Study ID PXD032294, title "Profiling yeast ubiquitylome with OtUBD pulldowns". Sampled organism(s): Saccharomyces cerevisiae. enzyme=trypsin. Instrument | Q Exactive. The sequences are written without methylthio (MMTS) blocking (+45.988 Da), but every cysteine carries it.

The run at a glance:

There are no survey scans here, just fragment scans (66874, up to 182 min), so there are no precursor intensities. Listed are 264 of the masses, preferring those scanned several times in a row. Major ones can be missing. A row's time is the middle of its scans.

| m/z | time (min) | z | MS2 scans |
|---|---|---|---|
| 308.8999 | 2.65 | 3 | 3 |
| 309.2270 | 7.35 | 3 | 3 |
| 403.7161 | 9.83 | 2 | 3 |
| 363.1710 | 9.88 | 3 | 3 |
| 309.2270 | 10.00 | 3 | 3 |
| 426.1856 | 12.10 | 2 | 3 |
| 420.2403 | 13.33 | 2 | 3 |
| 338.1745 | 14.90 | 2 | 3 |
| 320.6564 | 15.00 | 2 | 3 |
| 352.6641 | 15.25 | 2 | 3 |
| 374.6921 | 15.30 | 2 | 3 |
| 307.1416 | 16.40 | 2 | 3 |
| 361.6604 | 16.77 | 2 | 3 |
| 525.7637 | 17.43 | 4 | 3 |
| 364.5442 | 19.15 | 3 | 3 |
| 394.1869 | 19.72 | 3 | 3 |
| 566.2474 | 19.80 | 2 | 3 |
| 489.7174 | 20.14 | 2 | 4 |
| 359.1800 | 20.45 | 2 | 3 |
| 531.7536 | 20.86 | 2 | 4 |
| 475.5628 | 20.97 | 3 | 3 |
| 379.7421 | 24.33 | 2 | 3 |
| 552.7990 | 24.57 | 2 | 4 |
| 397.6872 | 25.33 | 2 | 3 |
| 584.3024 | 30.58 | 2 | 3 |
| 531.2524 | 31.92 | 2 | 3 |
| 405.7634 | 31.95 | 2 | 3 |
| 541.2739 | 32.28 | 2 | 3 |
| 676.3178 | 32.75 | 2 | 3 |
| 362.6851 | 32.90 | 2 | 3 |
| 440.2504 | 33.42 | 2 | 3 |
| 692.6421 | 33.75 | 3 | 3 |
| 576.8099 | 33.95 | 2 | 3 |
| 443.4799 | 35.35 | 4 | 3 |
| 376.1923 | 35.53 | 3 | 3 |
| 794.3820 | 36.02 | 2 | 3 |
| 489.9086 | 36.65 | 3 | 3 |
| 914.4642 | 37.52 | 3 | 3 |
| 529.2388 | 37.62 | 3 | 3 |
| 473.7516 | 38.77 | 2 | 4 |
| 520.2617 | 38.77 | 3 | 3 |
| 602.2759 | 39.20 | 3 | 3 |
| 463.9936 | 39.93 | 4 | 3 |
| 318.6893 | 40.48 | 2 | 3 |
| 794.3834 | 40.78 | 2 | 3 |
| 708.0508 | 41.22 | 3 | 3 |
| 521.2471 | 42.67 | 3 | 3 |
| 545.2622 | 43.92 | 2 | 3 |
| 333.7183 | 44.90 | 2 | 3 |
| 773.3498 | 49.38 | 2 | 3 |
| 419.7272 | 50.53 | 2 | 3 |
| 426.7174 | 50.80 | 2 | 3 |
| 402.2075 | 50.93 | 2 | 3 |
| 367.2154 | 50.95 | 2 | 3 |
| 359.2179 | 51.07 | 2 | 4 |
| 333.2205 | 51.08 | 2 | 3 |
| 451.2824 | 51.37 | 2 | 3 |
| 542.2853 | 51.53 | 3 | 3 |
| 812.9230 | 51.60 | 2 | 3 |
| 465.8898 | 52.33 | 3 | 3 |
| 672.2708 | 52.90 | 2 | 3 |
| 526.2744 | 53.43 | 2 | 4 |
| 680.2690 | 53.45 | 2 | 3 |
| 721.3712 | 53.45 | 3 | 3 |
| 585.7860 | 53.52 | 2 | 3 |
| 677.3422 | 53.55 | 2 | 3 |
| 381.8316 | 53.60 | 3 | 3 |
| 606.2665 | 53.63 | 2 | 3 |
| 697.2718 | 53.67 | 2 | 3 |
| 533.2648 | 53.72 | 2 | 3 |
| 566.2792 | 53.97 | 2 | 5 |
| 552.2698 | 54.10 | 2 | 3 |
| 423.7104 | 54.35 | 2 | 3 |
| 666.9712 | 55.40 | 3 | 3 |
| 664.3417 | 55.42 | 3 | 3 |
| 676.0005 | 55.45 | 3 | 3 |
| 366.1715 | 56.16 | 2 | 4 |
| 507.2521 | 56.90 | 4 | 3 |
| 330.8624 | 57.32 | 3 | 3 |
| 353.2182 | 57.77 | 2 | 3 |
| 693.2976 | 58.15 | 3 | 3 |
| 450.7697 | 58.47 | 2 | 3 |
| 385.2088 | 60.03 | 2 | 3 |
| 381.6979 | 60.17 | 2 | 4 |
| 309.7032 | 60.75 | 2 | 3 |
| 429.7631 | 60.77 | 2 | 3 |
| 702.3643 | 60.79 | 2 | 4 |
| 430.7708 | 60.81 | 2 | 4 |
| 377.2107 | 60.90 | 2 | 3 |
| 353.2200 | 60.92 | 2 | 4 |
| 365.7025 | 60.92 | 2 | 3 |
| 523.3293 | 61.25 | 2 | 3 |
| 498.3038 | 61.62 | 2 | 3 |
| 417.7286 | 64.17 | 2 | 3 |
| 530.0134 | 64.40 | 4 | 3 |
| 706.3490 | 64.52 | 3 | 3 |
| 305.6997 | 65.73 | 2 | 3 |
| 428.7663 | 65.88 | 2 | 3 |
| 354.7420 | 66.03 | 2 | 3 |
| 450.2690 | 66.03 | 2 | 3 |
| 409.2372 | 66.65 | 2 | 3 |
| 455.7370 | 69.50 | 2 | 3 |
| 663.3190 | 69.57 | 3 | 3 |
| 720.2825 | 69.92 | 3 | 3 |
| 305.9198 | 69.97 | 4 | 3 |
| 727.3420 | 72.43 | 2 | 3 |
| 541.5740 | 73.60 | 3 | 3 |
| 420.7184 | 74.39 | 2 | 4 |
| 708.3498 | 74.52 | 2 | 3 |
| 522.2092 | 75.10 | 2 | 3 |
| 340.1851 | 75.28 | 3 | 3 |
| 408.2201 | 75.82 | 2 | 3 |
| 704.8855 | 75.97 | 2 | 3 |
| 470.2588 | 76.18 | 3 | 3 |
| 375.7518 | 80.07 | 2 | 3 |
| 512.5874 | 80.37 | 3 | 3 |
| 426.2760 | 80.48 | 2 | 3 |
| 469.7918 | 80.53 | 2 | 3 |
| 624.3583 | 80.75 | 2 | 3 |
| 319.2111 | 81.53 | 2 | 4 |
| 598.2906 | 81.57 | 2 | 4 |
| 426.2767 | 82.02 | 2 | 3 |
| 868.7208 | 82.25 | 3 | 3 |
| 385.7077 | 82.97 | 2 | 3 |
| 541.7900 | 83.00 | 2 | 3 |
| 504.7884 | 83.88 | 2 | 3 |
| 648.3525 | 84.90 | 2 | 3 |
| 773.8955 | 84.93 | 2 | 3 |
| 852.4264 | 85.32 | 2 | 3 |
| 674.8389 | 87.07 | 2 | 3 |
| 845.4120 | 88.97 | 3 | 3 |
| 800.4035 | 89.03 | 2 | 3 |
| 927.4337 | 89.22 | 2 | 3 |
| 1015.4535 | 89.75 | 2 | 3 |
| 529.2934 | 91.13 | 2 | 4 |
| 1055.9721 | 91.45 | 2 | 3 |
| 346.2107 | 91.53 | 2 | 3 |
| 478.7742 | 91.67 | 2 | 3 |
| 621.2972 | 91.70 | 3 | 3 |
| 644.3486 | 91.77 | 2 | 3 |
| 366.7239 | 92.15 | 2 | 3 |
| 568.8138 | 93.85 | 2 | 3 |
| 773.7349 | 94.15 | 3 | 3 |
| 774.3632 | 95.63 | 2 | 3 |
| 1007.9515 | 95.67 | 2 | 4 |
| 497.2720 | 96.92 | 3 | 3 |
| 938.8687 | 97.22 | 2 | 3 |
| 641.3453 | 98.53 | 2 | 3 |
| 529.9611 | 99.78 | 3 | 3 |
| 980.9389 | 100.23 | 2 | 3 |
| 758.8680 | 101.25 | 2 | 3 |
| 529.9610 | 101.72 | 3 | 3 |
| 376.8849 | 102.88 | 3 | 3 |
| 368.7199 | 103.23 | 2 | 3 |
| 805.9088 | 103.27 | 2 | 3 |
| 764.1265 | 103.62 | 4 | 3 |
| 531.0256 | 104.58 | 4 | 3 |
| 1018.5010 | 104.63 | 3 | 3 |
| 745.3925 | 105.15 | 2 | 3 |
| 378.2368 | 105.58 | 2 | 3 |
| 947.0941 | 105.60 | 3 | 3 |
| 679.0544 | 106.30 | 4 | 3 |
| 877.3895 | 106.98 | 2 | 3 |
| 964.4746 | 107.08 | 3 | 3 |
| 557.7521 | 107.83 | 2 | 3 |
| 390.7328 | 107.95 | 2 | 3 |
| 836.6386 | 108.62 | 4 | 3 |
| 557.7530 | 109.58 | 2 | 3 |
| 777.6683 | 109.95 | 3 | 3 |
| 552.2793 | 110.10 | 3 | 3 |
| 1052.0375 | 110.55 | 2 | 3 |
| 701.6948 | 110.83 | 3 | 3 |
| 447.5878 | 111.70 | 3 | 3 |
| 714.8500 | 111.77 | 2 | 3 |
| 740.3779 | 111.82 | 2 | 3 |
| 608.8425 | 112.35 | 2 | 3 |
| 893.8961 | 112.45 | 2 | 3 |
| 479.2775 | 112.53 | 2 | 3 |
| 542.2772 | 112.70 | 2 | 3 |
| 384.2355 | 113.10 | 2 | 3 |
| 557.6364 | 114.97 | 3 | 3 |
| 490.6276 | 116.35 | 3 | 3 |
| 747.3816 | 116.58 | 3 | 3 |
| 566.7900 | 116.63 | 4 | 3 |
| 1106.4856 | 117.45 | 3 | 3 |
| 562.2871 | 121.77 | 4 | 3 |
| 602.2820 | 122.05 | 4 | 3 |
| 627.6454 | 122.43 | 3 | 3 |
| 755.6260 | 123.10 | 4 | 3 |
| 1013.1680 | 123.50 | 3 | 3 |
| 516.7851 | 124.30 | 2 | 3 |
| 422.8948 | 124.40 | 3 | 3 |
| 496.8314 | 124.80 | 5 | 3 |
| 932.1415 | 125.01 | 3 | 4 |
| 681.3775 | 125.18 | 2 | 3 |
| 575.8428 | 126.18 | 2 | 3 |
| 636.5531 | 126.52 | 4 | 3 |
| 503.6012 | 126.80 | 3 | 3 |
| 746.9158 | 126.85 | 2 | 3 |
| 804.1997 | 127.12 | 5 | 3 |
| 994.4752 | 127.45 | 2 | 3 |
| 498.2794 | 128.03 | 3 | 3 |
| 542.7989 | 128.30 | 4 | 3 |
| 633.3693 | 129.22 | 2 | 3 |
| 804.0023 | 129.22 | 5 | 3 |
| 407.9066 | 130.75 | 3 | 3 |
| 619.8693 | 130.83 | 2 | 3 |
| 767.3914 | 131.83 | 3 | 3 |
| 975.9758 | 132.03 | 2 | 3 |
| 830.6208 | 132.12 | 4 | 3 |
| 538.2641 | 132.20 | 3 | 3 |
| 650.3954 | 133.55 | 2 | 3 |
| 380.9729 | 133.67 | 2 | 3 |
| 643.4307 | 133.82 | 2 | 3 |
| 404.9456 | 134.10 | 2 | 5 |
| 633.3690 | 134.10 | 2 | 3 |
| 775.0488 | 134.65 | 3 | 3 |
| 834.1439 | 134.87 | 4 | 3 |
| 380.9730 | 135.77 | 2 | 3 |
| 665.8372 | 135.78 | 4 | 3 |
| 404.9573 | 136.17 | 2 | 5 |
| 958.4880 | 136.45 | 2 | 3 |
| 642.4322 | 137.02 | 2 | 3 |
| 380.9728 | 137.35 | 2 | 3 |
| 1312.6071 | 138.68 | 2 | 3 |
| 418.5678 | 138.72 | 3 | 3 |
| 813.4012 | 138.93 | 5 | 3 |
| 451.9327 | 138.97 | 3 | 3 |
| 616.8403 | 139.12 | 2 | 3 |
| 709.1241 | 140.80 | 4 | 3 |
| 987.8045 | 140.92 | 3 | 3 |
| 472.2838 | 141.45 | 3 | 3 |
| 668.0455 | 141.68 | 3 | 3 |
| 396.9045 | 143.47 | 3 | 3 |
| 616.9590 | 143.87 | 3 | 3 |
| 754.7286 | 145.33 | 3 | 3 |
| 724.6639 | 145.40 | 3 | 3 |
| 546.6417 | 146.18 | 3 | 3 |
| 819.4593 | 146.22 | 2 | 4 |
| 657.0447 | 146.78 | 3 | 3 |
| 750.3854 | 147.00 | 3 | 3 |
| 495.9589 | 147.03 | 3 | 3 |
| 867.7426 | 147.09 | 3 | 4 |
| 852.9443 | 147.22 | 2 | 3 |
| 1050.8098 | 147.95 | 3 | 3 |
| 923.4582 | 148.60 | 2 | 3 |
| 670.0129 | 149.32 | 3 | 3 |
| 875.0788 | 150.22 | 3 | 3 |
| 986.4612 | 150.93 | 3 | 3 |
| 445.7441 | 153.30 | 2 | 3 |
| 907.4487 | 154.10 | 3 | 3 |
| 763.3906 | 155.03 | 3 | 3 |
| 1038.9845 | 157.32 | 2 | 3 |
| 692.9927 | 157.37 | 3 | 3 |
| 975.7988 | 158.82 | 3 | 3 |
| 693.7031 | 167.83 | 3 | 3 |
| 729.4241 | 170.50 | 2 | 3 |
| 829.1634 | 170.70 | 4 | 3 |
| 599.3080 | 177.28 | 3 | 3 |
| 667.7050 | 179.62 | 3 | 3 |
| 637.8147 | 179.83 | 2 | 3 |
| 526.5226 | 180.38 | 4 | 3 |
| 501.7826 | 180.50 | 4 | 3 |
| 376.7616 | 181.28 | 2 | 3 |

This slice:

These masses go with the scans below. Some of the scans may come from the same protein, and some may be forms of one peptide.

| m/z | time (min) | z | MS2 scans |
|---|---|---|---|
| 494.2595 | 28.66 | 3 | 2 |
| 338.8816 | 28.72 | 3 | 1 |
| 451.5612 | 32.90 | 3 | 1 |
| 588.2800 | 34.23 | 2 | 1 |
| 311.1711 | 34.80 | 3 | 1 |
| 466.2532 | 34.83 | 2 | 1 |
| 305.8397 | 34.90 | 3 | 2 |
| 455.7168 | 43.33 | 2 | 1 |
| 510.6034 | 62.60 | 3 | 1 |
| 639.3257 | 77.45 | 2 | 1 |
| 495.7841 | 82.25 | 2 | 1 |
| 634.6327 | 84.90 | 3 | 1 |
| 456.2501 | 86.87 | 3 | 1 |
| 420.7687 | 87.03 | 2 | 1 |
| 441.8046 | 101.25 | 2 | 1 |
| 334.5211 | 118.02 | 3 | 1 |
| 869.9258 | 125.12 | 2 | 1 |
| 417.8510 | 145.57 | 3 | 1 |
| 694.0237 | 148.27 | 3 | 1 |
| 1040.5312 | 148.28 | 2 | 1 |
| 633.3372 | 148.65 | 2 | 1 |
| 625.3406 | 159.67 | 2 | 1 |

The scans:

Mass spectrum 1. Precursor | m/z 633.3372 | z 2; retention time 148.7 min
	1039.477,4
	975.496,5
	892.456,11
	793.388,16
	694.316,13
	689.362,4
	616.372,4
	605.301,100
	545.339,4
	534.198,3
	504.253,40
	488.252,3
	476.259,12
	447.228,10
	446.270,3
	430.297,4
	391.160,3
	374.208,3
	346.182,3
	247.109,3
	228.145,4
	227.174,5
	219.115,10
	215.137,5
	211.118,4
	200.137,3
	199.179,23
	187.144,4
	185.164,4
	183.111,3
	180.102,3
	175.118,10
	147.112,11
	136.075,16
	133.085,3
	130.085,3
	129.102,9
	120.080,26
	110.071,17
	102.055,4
Ions assigned: 147.11 y1, 430.30 y4, 694.32 y6, 793.39 y7, 892.46 y8, 227.17 b2, 374.21 b3, 129.10 y1-H2O, 130.09 y1-NH3, 975.50 y9-CH4SO, 199.18 a2
Peptide: LLM[+15.9949]VVCDGLIK, probability 99%

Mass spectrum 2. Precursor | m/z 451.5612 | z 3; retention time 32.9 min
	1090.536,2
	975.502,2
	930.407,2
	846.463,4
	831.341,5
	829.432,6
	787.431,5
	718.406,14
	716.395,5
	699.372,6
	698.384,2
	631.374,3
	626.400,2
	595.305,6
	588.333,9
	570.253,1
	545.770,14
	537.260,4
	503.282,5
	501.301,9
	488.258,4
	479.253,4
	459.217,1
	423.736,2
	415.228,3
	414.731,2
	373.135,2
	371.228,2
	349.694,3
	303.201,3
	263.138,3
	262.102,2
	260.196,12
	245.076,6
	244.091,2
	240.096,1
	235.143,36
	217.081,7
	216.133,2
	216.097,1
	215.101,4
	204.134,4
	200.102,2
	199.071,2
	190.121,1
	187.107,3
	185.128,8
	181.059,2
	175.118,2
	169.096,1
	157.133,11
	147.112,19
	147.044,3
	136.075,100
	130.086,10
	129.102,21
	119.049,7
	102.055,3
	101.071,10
Ions assigned: 147.11 y1, 260.20 y2, 503.28 y4, 631.37 y5, 718.41 y6, 846.46 y7, 423.74 y7 2+, 975.50 y8, 488.26 y8 2+, 1090.54 y9, 545.77 y9 2+, 595.31 y10 2+, 263.14 b2, 129.10 y1-H2O, 130.09 y1-NH3, 371.23 y3-H2O, 829.43 y7-NH3, 414.73 y7-H2O 2+, 479.25 y8-H2O 2+, 537.26 y9-NH3 2+, 235.14 a2, 187.11 int VD-CO, 215.10 int VD, 216.10 int QS, 216.13 int SK, 217.08 int DE-CO, 244.09 int NE, 245.08 int DE, 373.14 int DEQ, 459.22 int SKNE, 101.07 immonium Q, 102.06 immonium E, 136.08 immonium Y
Peptide: YVDEQSKNELK, probability 99%
Further peaks fit a co-eluting peptide: LAQSPTVGK (2+), giving 185.13 b2, 204.13 y2, 303.20 y3, 501.30 y5, 588.33 y6, 716.40 y7, 787.43 y8

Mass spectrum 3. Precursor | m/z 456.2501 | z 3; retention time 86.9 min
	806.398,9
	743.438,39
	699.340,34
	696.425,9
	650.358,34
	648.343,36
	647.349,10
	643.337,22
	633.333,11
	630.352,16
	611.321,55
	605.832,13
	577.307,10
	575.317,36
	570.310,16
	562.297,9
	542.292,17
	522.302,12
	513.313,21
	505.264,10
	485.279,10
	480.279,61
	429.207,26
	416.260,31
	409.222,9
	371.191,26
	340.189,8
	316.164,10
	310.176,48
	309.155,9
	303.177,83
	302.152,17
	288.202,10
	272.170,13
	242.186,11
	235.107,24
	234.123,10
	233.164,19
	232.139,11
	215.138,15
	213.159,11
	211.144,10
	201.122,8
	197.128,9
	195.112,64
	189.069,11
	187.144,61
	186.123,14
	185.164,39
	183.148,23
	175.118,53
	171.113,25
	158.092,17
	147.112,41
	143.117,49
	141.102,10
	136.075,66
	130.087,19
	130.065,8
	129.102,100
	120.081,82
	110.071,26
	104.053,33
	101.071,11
Ions assigned: 147.11 y1, 310.18 y2, 480.28 y4, 611.32 y5, 215.14 b2, 643.34 b6, 129.10 y1-H2O, 130.09 y1-NH3, 197.13 b2-H2O, 187.14 a2, 302.15 int GIM, 429.21 int KNEG, 104.05 immonium M, 136.08 immonium Y
Peptide: TIKNEGIMGLYK, probability 99%

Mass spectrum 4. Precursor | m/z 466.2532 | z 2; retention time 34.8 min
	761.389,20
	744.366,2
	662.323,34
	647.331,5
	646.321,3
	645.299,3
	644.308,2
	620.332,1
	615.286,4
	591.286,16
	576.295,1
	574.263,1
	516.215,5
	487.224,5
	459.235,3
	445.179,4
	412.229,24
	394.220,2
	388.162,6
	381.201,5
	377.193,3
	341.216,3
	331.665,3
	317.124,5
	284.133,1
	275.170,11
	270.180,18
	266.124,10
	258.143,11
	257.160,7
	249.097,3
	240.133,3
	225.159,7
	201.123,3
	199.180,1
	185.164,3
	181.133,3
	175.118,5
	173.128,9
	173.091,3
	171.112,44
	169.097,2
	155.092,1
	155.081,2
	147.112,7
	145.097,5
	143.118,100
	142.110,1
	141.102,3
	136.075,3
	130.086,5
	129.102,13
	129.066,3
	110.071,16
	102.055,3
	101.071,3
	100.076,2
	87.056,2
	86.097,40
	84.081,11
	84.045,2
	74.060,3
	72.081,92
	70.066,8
Ions assigned: none made
Peptide: not identified

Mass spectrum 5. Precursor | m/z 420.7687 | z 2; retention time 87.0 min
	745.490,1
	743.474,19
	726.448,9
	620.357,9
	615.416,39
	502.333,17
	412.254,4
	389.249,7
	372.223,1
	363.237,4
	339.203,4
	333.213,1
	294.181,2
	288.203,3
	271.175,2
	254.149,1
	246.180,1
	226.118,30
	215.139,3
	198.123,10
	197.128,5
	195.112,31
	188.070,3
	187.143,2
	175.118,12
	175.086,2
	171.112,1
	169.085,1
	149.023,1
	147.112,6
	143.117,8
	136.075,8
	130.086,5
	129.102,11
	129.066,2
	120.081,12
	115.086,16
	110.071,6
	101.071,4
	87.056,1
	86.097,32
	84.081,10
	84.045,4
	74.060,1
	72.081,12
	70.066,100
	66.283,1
Ions assigned: 175.12 y1, 288.20 y2, 389.25 y3, 502.33 y4, 615.42 y5, 743.47 y6, 226.12 b2, 339.20 b3, 271.18 y2-NH3, 372.22 y3-NH3, 726.45 y6-NH3, 363.24 y6-H2O 2+, 198.12 a2, 412.25 p-NH3 2+, 187.14 int LT-CO, 197.13 int LT-H2O, 215.14 int LT, 70.07 immonium P, 74.06 immonium T, 84.05 immonium Q-NH3, 86.10 immonium L/I, 101.07 immonium Q
Peptide: PQLLTLR, probability 90%

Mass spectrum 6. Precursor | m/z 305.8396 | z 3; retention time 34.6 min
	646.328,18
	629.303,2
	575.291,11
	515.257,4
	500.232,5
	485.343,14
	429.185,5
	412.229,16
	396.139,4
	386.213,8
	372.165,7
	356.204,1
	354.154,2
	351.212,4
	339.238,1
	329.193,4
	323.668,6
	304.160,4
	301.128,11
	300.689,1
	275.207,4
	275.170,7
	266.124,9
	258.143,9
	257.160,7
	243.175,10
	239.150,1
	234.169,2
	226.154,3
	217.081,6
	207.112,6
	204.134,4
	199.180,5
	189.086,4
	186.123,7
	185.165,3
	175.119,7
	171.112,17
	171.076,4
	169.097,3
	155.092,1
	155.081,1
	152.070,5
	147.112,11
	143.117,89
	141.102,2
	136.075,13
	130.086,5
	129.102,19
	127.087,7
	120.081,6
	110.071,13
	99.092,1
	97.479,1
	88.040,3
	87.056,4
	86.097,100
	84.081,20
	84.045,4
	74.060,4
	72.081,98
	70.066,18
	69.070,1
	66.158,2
Ions assigned: 147.11 y1, 74.06 y1 2+, 275.17 y2, 412.23 y3, 575.29 y4, 646.33 y5, 323.67 y5 2+, 171.11 b2, 129.10 y1-H2O, 130.09 y1-NH3, 257.16 y2-H2O, 258.14 y2-NH3, 629.30 y5-NH3, 143.12 a2, 266.12 int HQ, 301.13 int YH, 372.17 int AYH, 429.19 int YHQ, 72.08 immonium V, 84.05 immonium Q-NH3, 84.08 immonium K-NH3, 86.10 immonium L/I, 110.07 immonium H, 136.08 immonium Y
Peptide: GLVAYHQK, probability 99%

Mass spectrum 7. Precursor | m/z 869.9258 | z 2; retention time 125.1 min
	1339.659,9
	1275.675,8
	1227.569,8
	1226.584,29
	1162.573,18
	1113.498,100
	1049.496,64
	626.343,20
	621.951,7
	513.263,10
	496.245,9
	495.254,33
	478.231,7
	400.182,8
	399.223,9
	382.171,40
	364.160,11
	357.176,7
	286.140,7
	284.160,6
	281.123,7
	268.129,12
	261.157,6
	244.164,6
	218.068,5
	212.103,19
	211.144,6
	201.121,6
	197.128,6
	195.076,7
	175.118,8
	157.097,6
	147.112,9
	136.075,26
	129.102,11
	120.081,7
Ions assigned: 147.11 y1, 261.16 y2, 1113.50 y9, 1226.58 y10, 1339.66 y11, 212.10 b2, 400.18 b4, 513.26 b5, 626.34 b6, 129.10 y1-H2O, 1049.50 y9-CH4SO, 1275.68 y11-CH4SO, 195.08 b2-NH3, 281.12 b3-H2O, 382.17 b4-H2O, 495.25 b5-H2O, 211.14 int LP, 268.13 int PST-H2O, 286.14 int PST, 399.22 int PSTL, 120.08 immonium F
Peptide: NPSTLLPTSSM[+15.9949]FWNK, probability 90%

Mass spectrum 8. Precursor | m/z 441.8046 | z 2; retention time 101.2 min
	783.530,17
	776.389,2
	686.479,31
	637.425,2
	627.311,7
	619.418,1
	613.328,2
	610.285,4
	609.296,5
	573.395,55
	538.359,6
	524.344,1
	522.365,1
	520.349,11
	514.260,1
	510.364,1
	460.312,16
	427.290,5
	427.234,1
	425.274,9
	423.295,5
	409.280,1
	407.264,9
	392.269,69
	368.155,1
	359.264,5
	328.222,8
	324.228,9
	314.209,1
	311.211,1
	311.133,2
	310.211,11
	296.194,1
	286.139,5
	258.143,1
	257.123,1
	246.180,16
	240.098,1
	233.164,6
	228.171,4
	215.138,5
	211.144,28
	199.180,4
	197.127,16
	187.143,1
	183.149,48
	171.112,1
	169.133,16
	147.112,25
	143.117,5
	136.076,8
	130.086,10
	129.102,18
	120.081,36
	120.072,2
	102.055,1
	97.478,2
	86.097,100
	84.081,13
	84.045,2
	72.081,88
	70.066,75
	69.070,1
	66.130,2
Ions assigned: 147.11 y1, 246.18 y2, 359.26 y3, 460.31 y4, 573.40 y5, 686.48 y6, 783.53 y7, 392.27 y7 2+, 197.13 b2, 310.21 b3, 423.30 b4, 524.34 b5, 637.43 b6, 129.10 y1-H2O, 130.09 y1-NH3, 228.17 y2-H2O, 619.42 b6-H2O, 169.13 a2, 183.15 int PI-CO, 187.14 int IT-CO, 211.14 int PI, 215.14 int IT, 296.19 int TIV-H2O, 314.21 int TIV, 324.23 int PII, 328.22 int IIT, 425.27 int PIIT, 427.29 int ITIV, 538.36 int PIITI, 70.07 immonium P, 72.08 immonium V, 84.08 immonium K-NH3, 86.10 immonium L/I
Peptide: VPIITIVK, probability 99%

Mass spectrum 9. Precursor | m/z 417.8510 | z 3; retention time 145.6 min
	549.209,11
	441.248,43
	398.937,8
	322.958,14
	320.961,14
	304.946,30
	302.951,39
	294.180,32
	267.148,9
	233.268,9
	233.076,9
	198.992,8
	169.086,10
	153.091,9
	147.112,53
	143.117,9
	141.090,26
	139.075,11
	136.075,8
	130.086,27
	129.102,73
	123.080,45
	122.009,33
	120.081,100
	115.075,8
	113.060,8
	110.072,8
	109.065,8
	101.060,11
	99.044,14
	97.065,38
Ions assigned: 147.11 y1, 294.18 y2, 441.25 y3, 549.21 b5, 129.10 y1-H2O, 130.09 y1-NH3, 120.08 immonium F
Peptide: KVDGCCIFFK, probability 90%

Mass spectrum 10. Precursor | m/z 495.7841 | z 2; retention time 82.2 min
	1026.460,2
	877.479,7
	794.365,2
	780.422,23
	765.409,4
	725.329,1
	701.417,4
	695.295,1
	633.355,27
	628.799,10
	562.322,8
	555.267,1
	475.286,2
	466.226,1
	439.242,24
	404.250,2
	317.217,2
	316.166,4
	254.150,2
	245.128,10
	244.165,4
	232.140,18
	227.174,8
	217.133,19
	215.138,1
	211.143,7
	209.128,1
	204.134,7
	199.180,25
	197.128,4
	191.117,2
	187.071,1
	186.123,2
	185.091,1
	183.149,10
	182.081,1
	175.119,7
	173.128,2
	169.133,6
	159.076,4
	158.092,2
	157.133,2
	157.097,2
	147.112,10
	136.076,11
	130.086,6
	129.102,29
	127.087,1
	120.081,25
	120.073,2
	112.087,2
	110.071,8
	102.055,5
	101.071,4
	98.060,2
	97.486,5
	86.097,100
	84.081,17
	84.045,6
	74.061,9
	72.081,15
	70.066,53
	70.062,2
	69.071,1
Ions assigned: 147.11 y1, 204.13 y2, 317.22 y3, 404.25 y4, 475.29 y5, 562.32 y6, 633.36 y7, 780.42 y8, 877.48 y9, 439.24 y9 2+, 211.14 b2, 129.10 y1-H2O, 130.09 y1-NH3, 186.12 y2-H2O, 183.15 a2, 159.08 int AS, 217.13 int PF-CO, 245.13 int PF, 316.17 int PFA, 70.07 immonium P, 84.08 immonium K-NH3, 86.10 immonium L/I, 120.08 immonium F
Peptide: IPFASASIGK, probability 99%

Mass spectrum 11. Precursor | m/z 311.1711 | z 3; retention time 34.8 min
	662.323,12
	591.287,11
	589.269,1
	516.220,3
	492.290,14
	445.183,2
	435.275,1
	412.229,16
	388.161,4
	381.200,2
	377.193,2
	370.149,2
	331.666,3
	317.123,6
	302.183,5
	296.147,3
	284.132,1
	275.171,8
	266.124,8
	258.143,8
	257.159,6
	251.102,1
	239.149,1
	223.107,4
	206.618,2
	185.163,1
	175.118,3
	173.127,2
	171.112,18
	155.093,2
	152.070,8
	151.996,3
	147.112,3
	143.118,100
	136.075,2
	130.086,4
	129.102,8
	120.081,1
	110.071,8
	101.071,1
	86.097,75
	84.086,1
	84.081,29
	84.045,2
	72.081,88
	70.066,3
Ions assigned: none made
Peptide: none found

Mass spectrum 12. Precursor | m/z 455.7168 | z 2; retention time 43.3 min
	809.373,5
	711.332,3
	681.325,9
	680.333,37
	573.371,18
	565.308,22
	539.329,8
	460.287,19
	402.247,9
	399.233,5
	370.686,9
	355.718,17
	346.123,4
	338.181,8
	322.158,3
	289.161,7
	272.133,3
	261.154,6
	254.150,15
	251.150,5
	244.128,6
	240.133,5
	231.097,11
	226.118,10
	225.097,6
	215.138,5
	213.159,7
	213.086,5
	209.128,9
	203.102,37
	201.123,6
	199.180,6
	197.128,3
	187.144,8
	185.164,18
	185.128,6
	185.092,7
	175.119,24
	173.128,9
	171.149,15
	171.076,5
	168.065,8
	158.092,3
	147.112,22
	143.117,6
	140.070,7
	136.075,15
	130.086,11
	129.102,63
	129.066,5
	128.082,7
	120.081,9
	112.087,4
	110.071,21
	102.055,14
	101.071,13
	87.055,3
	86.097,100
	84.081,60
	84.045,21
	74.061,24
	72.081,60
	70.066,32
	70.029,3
Ions assigned: 175.12 y1, 289.16 y2, 402.25 y3, 565.31 y4, 680.33 y5, 809.37 y6, 231.10 b2, 346.12 b3, 158.09 y1-NH3, 272.13 y2-NH3, 213.09 b2-H2O, 74.06 a1, 203.10 a2, 84.05 immonium E-H2O, 86.10 immonium L/I, 87.06 immonium N, 102.06 immonium E, 112.09 immonium R-NH3, 136.08 immonium Y
Peptide: TEDYLNR, probability 99%

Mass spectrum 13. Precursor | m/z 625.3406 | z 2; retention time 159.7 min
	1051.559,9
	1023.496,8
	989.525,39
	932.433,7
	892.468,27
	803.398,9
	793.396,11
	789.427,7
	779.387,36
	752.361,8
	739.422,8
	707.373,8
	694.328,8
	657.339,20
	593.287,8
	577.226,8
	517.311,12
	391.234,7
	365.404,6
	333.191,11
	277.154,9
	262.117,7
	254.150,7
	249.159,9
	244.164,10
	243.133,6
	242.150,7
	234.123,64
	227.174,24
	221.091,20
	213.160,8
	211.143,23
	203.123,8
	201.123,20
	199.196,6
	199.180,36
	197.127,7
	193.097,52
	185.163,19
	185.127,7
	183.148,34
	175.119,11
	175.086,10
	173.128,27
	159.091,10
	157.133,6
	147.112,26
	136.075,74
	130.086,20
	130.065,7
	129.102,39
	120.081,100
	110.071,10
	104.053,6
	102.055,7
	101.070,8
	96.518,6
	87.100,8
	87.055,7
Relative to scan 1, the neutral mass is about 15.99 Da lighter. Recurring here: scan 1's b2, y1, y6, y7 and y8.
Ions assigned: 147.11 y1, 694.33 y6, 793.40 y7, 892.47 y8, 1023.50 y9, 227.17 b2, 129.10 y1-H2O, 130.09 y1-NH3, 199.18 a2, 104.05 immonium M
Peptide: LLMVVCDGLIK, probability 99%

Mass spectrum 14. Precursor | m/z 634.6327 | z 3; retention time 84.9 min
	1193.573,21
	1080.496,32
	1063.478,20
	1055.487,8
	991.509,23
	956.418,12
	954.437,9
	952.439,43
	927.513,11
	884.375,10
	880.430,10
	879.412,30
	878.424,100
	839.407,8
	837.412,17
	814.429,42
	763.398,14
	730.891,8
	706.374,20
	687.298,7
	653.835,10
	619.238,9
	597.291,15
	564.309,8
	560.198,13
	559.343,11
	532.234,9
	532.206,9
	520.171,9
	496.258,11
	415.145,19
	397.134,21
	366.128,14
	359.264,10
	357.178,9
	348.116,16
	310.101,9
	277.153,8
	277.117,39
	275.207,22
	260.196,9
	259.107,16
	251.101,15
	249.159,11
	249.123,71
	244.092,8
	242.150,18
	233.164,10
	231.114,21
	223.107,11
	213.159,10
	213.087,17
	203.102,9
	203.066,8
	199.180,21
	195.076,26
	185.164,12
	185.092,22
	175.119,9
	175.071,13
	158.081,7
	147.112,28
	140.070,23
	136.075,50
Ions assigned: 147.11 y1, 275.21 y2, 706.37 y6, 837.41 y7, 952.44 y8, 1080.50 y9, 1193.57 y10, 597.29 y10 2+, 653.84 y11 2+, 1063.48 y9-NH3, 532.23 y9-NH3 2+, 213.09 b2-H2O, 415.15 b4-H2O, 203.10 a2, 348.12 int DSY-H2O, 357.18 int LQD, 366.13 int DSY, 136.08 immonium Y
Peptide: ETDSYLLQDMNTTDKK, probability 99%

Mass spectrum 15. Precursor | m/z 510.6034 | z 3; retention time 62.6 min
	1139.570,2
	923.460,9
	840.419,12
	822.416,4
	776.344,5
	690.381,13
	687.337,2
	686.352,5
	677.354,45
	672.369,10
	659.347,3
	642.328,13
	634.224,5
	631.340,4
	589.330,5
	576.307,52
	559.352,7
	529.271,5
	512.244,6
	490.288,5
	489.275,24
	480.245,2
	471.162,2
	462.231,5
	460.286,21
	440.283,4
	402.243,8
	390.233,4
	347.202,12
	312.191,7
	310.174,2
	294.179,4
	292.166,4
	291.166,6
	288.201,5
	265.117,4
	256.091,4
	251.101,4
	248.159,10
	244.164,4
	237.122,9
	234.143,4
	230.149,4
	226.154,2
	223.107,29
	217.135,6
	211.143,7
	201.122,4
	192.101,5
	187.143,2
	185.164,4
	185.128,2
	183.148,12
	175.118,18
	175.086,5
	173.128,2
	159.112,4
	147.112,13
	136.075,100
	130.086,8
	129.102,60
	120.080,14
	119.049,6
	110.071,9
Ions assigned: 175.12 y1, 288.20 y2, 402.24 y3, 489.28 y4, 576.31 y5, 677.35 y6, 840.42 y7, 251.10 b2, 589.33 b5, 690.38 b6, 659.35 y6-H2O, 923.46 y8-H2O, 462.23 y8-H2O 2+, 631.34 y11-H2O 2+, 672.37 b6-H2O, 223.11 a2, 183.15 int PI-CO, 211.14 int PI, 226.15 int KP, 237.12 int TY-CO, 265.12 int TY, 292.17 int YK, 294.18 int PIT-H2O, 312.19 int PIT, 440.28 int KPIT, 136.08 immonium Y
Peptide: SYKPITYTSSNLR, probability 99%

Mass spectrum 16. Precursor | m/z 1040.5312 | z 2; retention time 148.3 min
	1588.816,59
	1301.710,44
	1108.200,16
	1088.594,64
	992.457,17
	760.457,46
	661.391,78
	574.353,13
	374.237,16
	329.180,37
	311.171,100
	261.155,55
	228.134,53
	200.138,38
Ions assigned: 261.16 y2, 374.24 y3, 574.35 y5, 661.39 y6, 760.46 y7, 1088.59 y10, 1301.71 y12, 1588.82 y15, 228.13 b2, 329.18 b3, 992.46 b9, 311.17 b3-H2O, 200.14 a2
Peptide: NLTYGTENVNDVVSSLINK, probability 99%

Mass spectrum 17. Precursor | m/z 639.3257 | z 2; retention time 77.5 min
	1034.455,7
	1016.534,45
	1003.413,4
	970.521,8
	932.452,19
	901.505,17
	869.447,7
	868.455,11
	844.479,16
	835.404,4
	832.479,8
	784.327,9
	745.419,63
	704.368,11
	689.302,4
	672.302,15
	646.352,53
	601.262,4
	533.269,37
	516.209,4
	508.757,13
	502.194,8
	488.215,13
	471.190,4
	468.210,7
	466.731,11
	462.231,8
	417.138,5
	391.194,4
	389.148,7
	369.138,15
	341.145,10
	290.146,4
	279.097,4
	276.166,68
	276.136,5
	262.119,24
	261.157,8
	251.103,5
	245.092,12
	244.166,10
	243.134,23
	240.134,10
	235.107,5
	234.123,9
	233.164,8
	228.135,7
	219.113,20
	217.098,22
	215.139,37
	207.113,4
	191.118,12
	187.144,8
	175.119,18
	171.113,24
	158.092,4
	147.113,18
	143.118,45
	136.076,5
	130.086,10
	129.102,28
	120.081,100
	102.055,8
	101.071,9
Ions assigned: 147.11 y1, 244.17 y2, 704.37 y6, 835.40 y7, 932.45 y8, 466.73 y8 2+, 171.11 b2, 129.10 y1-H2O, 130.09 y1-NH3, 868.46 y8-CH4SO, 240.13 b3-H2O, 143.12 a2, 102.06 immonium E
Peptide: GISSPMLM[+15.9949]EAPK via the M+1 peak, probability 55%; alternatively none of these, probability 45%

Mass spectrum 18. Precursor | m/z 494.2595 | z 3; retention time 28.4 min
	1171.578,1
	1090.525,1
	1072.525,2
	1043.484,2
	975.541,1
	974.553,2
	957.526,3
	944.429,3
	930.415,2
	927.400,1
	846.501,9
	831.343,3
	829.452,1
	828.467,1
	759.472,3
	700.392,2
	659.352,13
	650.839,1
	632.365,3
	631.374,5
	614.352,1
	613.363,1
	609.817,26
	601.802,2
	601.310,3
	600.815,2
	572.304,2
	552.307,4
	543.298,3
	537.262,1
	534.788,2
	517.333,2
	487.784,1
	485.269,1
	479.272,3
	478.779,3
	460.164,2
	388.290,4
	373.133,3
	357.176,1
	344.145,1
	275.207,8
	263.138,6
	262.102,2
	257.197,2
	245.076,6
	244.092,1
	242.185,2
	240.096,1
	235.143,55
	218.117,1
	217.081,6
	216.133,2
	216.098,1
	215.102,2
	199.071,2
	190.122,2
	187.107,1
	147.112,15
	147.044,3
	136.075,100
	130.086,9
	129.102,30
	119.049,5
Relative to scan 2, the neutral mass is about 128.09 Da heavier. The peaks in common include that scan's b2 and y1. Moved by the same mass: that scan's y2 to 388.29 (y3 here), y4 to 631.37 (y5 here), y5 to 759.47 (y6 here), y6 to 846.50 (y7 here), y7 to 974.55 (y8 here).
Ions assigned: 147.11 y1, 275.21 y2, 388.29 y3, 517.33 y4, 631.37 y5, 759.47 y6, 846.50 y7, 974.55 y8, 487.78 y8 2+, 552.31 y9 2+, 609.82 y10 2+, 659.35 y11 2+, 263.14 b2, 129.10 y1-H2O, 130.09 y1-NH3, 257.20 y2-H2O, 613.36 y5-H2O, 614.35 y5-NH3, 957.53 y8-NH3, 478.78 y8-H2O 2+, 479.27 y8-NH3 2+, 543.30 y9-H2O 2+, 600.82 y10-H2O 2+, 601.31 y10-NH3 2+, 650.84 y11-NH3 2+, 235.14 a2, 187.11 int VD-CO, 215.10 int VD, 216.10 int QS, 216.13 int SK, 217.08 int DE-CO, 242.19 int LK, 244.09 int NE, 245.08 int DE, 344.15 int VDE, 357.18 int NEL, 373.13 int DEQ, 460.16 int DEQS, 485.27 int KNEL, 136.08 immonium Y
Peptide: YVDEQSKNELKK, probability 99%

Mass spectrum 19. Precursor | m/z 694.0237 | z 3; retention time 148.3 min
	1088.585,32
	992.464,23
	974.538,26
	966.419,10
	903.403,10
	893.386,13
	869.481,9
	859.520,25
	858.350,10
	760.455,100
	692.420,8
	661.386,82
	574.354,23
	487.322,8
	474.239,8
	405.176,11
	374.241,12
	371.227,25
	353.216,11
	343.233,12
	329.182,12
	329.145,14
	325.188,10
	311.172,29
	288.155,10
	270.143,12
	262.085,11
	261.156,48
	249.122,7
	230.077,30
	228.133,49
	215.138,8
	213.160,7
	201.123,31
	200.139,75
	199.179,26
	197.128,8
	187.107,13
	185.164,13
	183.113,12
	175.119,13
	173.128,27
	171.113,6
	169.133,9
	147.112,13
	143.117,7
The same neutral mass as scan 16, at another charge and at about the same time. Shared peaks include scan 16's b3, b9, y2, y3, y5, y6, y7 and y10.
Ions assigned: 147.11 y1, 261.16 y2, 374.24 y3, 487.32 y4, 574.35 y5, 661.39 y6, 760.46 y7, 859.52 y8, 974.54 y9, 1088.59 y10, 228.13 b2, 329.18 b3, 893.39 b8, 992.46 b9, 311.17 b3-H2O, 474.24 b4-H2O, 200.14 a2, 173.13 int SL-CO, 183.11 int SL-H2O, 187.11 int VS, 197.13 int LT-H2O, 201.12 int SL, 215.14 int LT, 230.08 int ND, 270.14 int SSL-H2O, 288.16 int SSL, 329.15 int VND
Peptide: NLTYGTENVNDVVSSLINK, probability 99%

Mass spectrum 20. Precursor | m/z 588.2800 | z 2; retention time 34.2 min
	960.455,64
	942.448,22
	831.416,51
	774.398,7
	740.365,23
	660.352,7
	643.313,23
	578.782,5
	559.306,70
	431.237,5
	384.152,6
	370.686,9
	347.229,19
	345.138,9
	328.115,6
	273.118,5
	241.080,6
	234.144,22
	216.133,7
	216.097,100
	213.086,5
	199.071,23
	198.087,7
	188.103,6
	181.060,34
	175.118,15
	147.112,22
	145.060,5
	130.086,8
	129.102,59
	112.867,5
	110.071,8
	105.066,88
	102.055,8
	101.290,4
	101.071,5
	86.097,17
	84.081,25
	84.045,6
Ions assigned: 147.11 y1, 234.14 y2, 347.23 y3, 559.31 y5, 660.35 y6, 774.40 y7, 831.42 y8, 960.46 y9, 216.10 b2, 345.14 b3, 129.10 y1-H2O, 130.09 y1-NH3, 216.13 y2-H2O, 942.45 y9-H2O, 198.09 b2-H2O, 199.07 b2-NH3, 328.12 b3-NH3, 384.15 b4-H2O, 188.10 a2, 213.09 int PD, 273.12 int GNT, 84.05 immonium E-H2O, 84.08 immonium K-NH3, 86.10 immonium L/I, 101.07 immonium Q, 102.06 immonium E
Peptide: SQEGNTPDLSK, probability 99%

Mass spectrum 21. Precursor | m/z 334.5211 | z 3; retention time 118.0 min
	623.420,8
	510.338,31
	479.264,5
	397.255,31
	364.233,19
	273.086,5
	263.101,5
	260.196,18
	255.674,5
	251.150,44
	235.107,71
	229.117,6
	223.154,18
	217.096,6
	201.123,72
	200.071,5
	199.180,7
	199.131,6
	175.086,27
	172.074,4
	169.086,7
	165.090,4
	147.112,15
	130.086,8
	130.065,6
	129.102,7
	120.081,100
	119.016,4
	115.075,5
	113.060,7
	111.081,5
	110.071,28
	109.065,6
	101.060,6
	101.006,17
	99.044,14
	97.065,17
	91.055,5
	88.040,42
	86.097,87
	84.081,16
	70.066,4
Ions assigned: 147.11 y1, 260.20 y2, 397.26 y3, 199.13 y3 2+, 510.34 y4, 255.67 y4 2+, 623.42 y5, 263.10 b2, 129.10 y1-H2O, 130.09 y1-NH3, 88.04 a1, 235.11 a2, 201.12 int DL-CO, 223.15 int LH-CO, 229.12 int DL, 251.15 int LH, 364.23 int LLH, 84.08 immonium K-NH3, 86.10 immonium L/I, 110.07 immonium H, 120.08 immonium F
Peptide: DFDLLHIK via the M+1 peak, probability 99%

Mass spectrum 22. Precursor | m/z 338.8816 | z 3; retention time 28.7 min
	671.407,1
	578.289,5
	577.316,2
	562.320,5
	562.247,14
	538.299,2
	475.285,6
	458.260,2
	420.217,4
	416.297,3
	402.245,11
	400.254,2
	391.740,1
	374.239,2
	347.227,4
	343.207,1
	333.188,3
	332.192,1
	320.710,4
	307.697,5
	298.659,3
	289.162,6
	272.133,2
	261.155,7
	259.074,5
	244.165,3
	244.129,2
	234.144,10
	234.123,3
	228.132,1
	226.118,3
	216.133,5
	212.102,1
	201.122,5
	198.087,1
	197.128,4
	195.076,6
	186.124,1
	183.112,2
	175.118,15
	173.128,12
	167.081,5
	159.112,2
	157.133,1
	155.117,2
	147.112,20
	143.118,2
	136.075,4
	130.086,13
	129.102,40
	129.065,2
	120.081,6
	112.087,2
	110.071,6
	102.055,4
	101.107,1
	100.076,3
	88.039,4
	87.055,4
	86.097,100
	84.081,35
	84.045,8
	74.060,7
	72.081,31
Ions assigned: 147.11 y1, 74.06 y1 2+, 234.14 y2, 347.23 y3, 671.41 y6, 400.25 y7 2+, 216.13 b2, 129.10 y1-H2O, 130.09 y1-NH3, 391.74 y7-NH3 2+, 538.30 b5-NH3, 84.08 immonium K-NH3, 86.10 immonium L/I, 87.06 immonium N, 101.11 immonium K
Peptide: SKKPNILSK, probability 99%

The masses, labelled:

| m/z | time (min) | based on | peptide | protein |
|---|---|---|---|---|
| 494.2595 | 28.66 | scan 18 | YVDEQSKNELKK | RPS16A |
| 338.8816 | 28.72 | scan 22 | SKKPNILSK | MRPL1 |
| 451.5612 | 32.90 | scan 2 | YVDEQSKNELK | RPS16A |
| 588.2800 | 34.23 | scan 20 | SQEGNTPDLSK | REI1 |
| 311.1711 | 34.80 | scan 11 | unlabelled | - |
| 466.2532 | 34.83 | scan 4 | unlabelled | - |
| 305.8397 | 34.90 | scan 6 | GLVAYHQK | RPS16A |
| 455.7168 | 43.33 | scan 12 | TEDYLNR | CCR4 |
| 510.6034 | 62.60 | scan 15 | SYKPITYTSSNLR | HAP1 |
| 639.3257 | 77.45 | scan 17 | GISSPMLM[+15.9949]EAPK via the M+1 peak (uncertain) | ODC2, if the peptide is right |
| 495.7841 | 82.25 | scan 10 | IPFASASIGK | GRS2 |
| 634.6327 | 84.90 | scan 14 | ETDSYLLQDMNTTDKK | CHS3 |
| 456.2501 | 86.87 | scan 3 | TIKNEGIMGLYK | ODC2 |
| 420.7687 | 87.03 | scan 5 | PQLLTLR | - |
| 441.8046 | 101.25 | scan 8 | VPIITIVK | CHS3 |
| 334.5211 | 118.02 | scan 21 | DFDLLHIK via the M+1 peak | HAP1 |
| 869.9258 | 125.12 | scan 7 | NPSTLLPTSSM[+15.9949]FWNK | CHS3 |
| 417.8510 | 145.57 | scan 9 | KVDGCCIFFK | CCR4 |
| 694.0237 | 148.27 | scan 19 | NLTYGTENVNDVVSSLINK | HAP1 |
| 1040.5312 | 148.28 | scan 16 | NLTYGTENVNDVVSSLINK | HAP1 |
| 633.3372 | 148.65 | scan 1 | LLM[+15.9949]VVCDGLIK | CHS3 |
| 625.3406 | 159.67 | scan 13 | LLMVVCDGLIK | CHS3 |

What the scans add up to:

- Scans 1, 7, 8, 13 and 14: 4 peptides of Chitin synthase 3 (CHS3, P29465). These scans cover residues 104-119, 598-612, 686-696 and 762-769 of its 1165 residues.
- Scans 2, 6 and 18: 3 peptides of Small ribosomal subunit protein uS9A (RPS16A, P0CX51). These scans cover residues 88-107 of its 143 residues.
- Scans 9 and 12: 2 peptides of CCR4-Not complex 3'-5'-exoribonuclease subunit Ccr4 (CCR4, P31384). These scans cover residues 595-604 and 631-637 of its 837 residues.
- Scans 15, 16, 19 and 21: 3 peptides of Heme-responsive zinc finger transcription factor HAP1 (HAP1, P0CE41). These scans cover residues 220-227, 873-891 and 1237-1249 of its 1502 residues.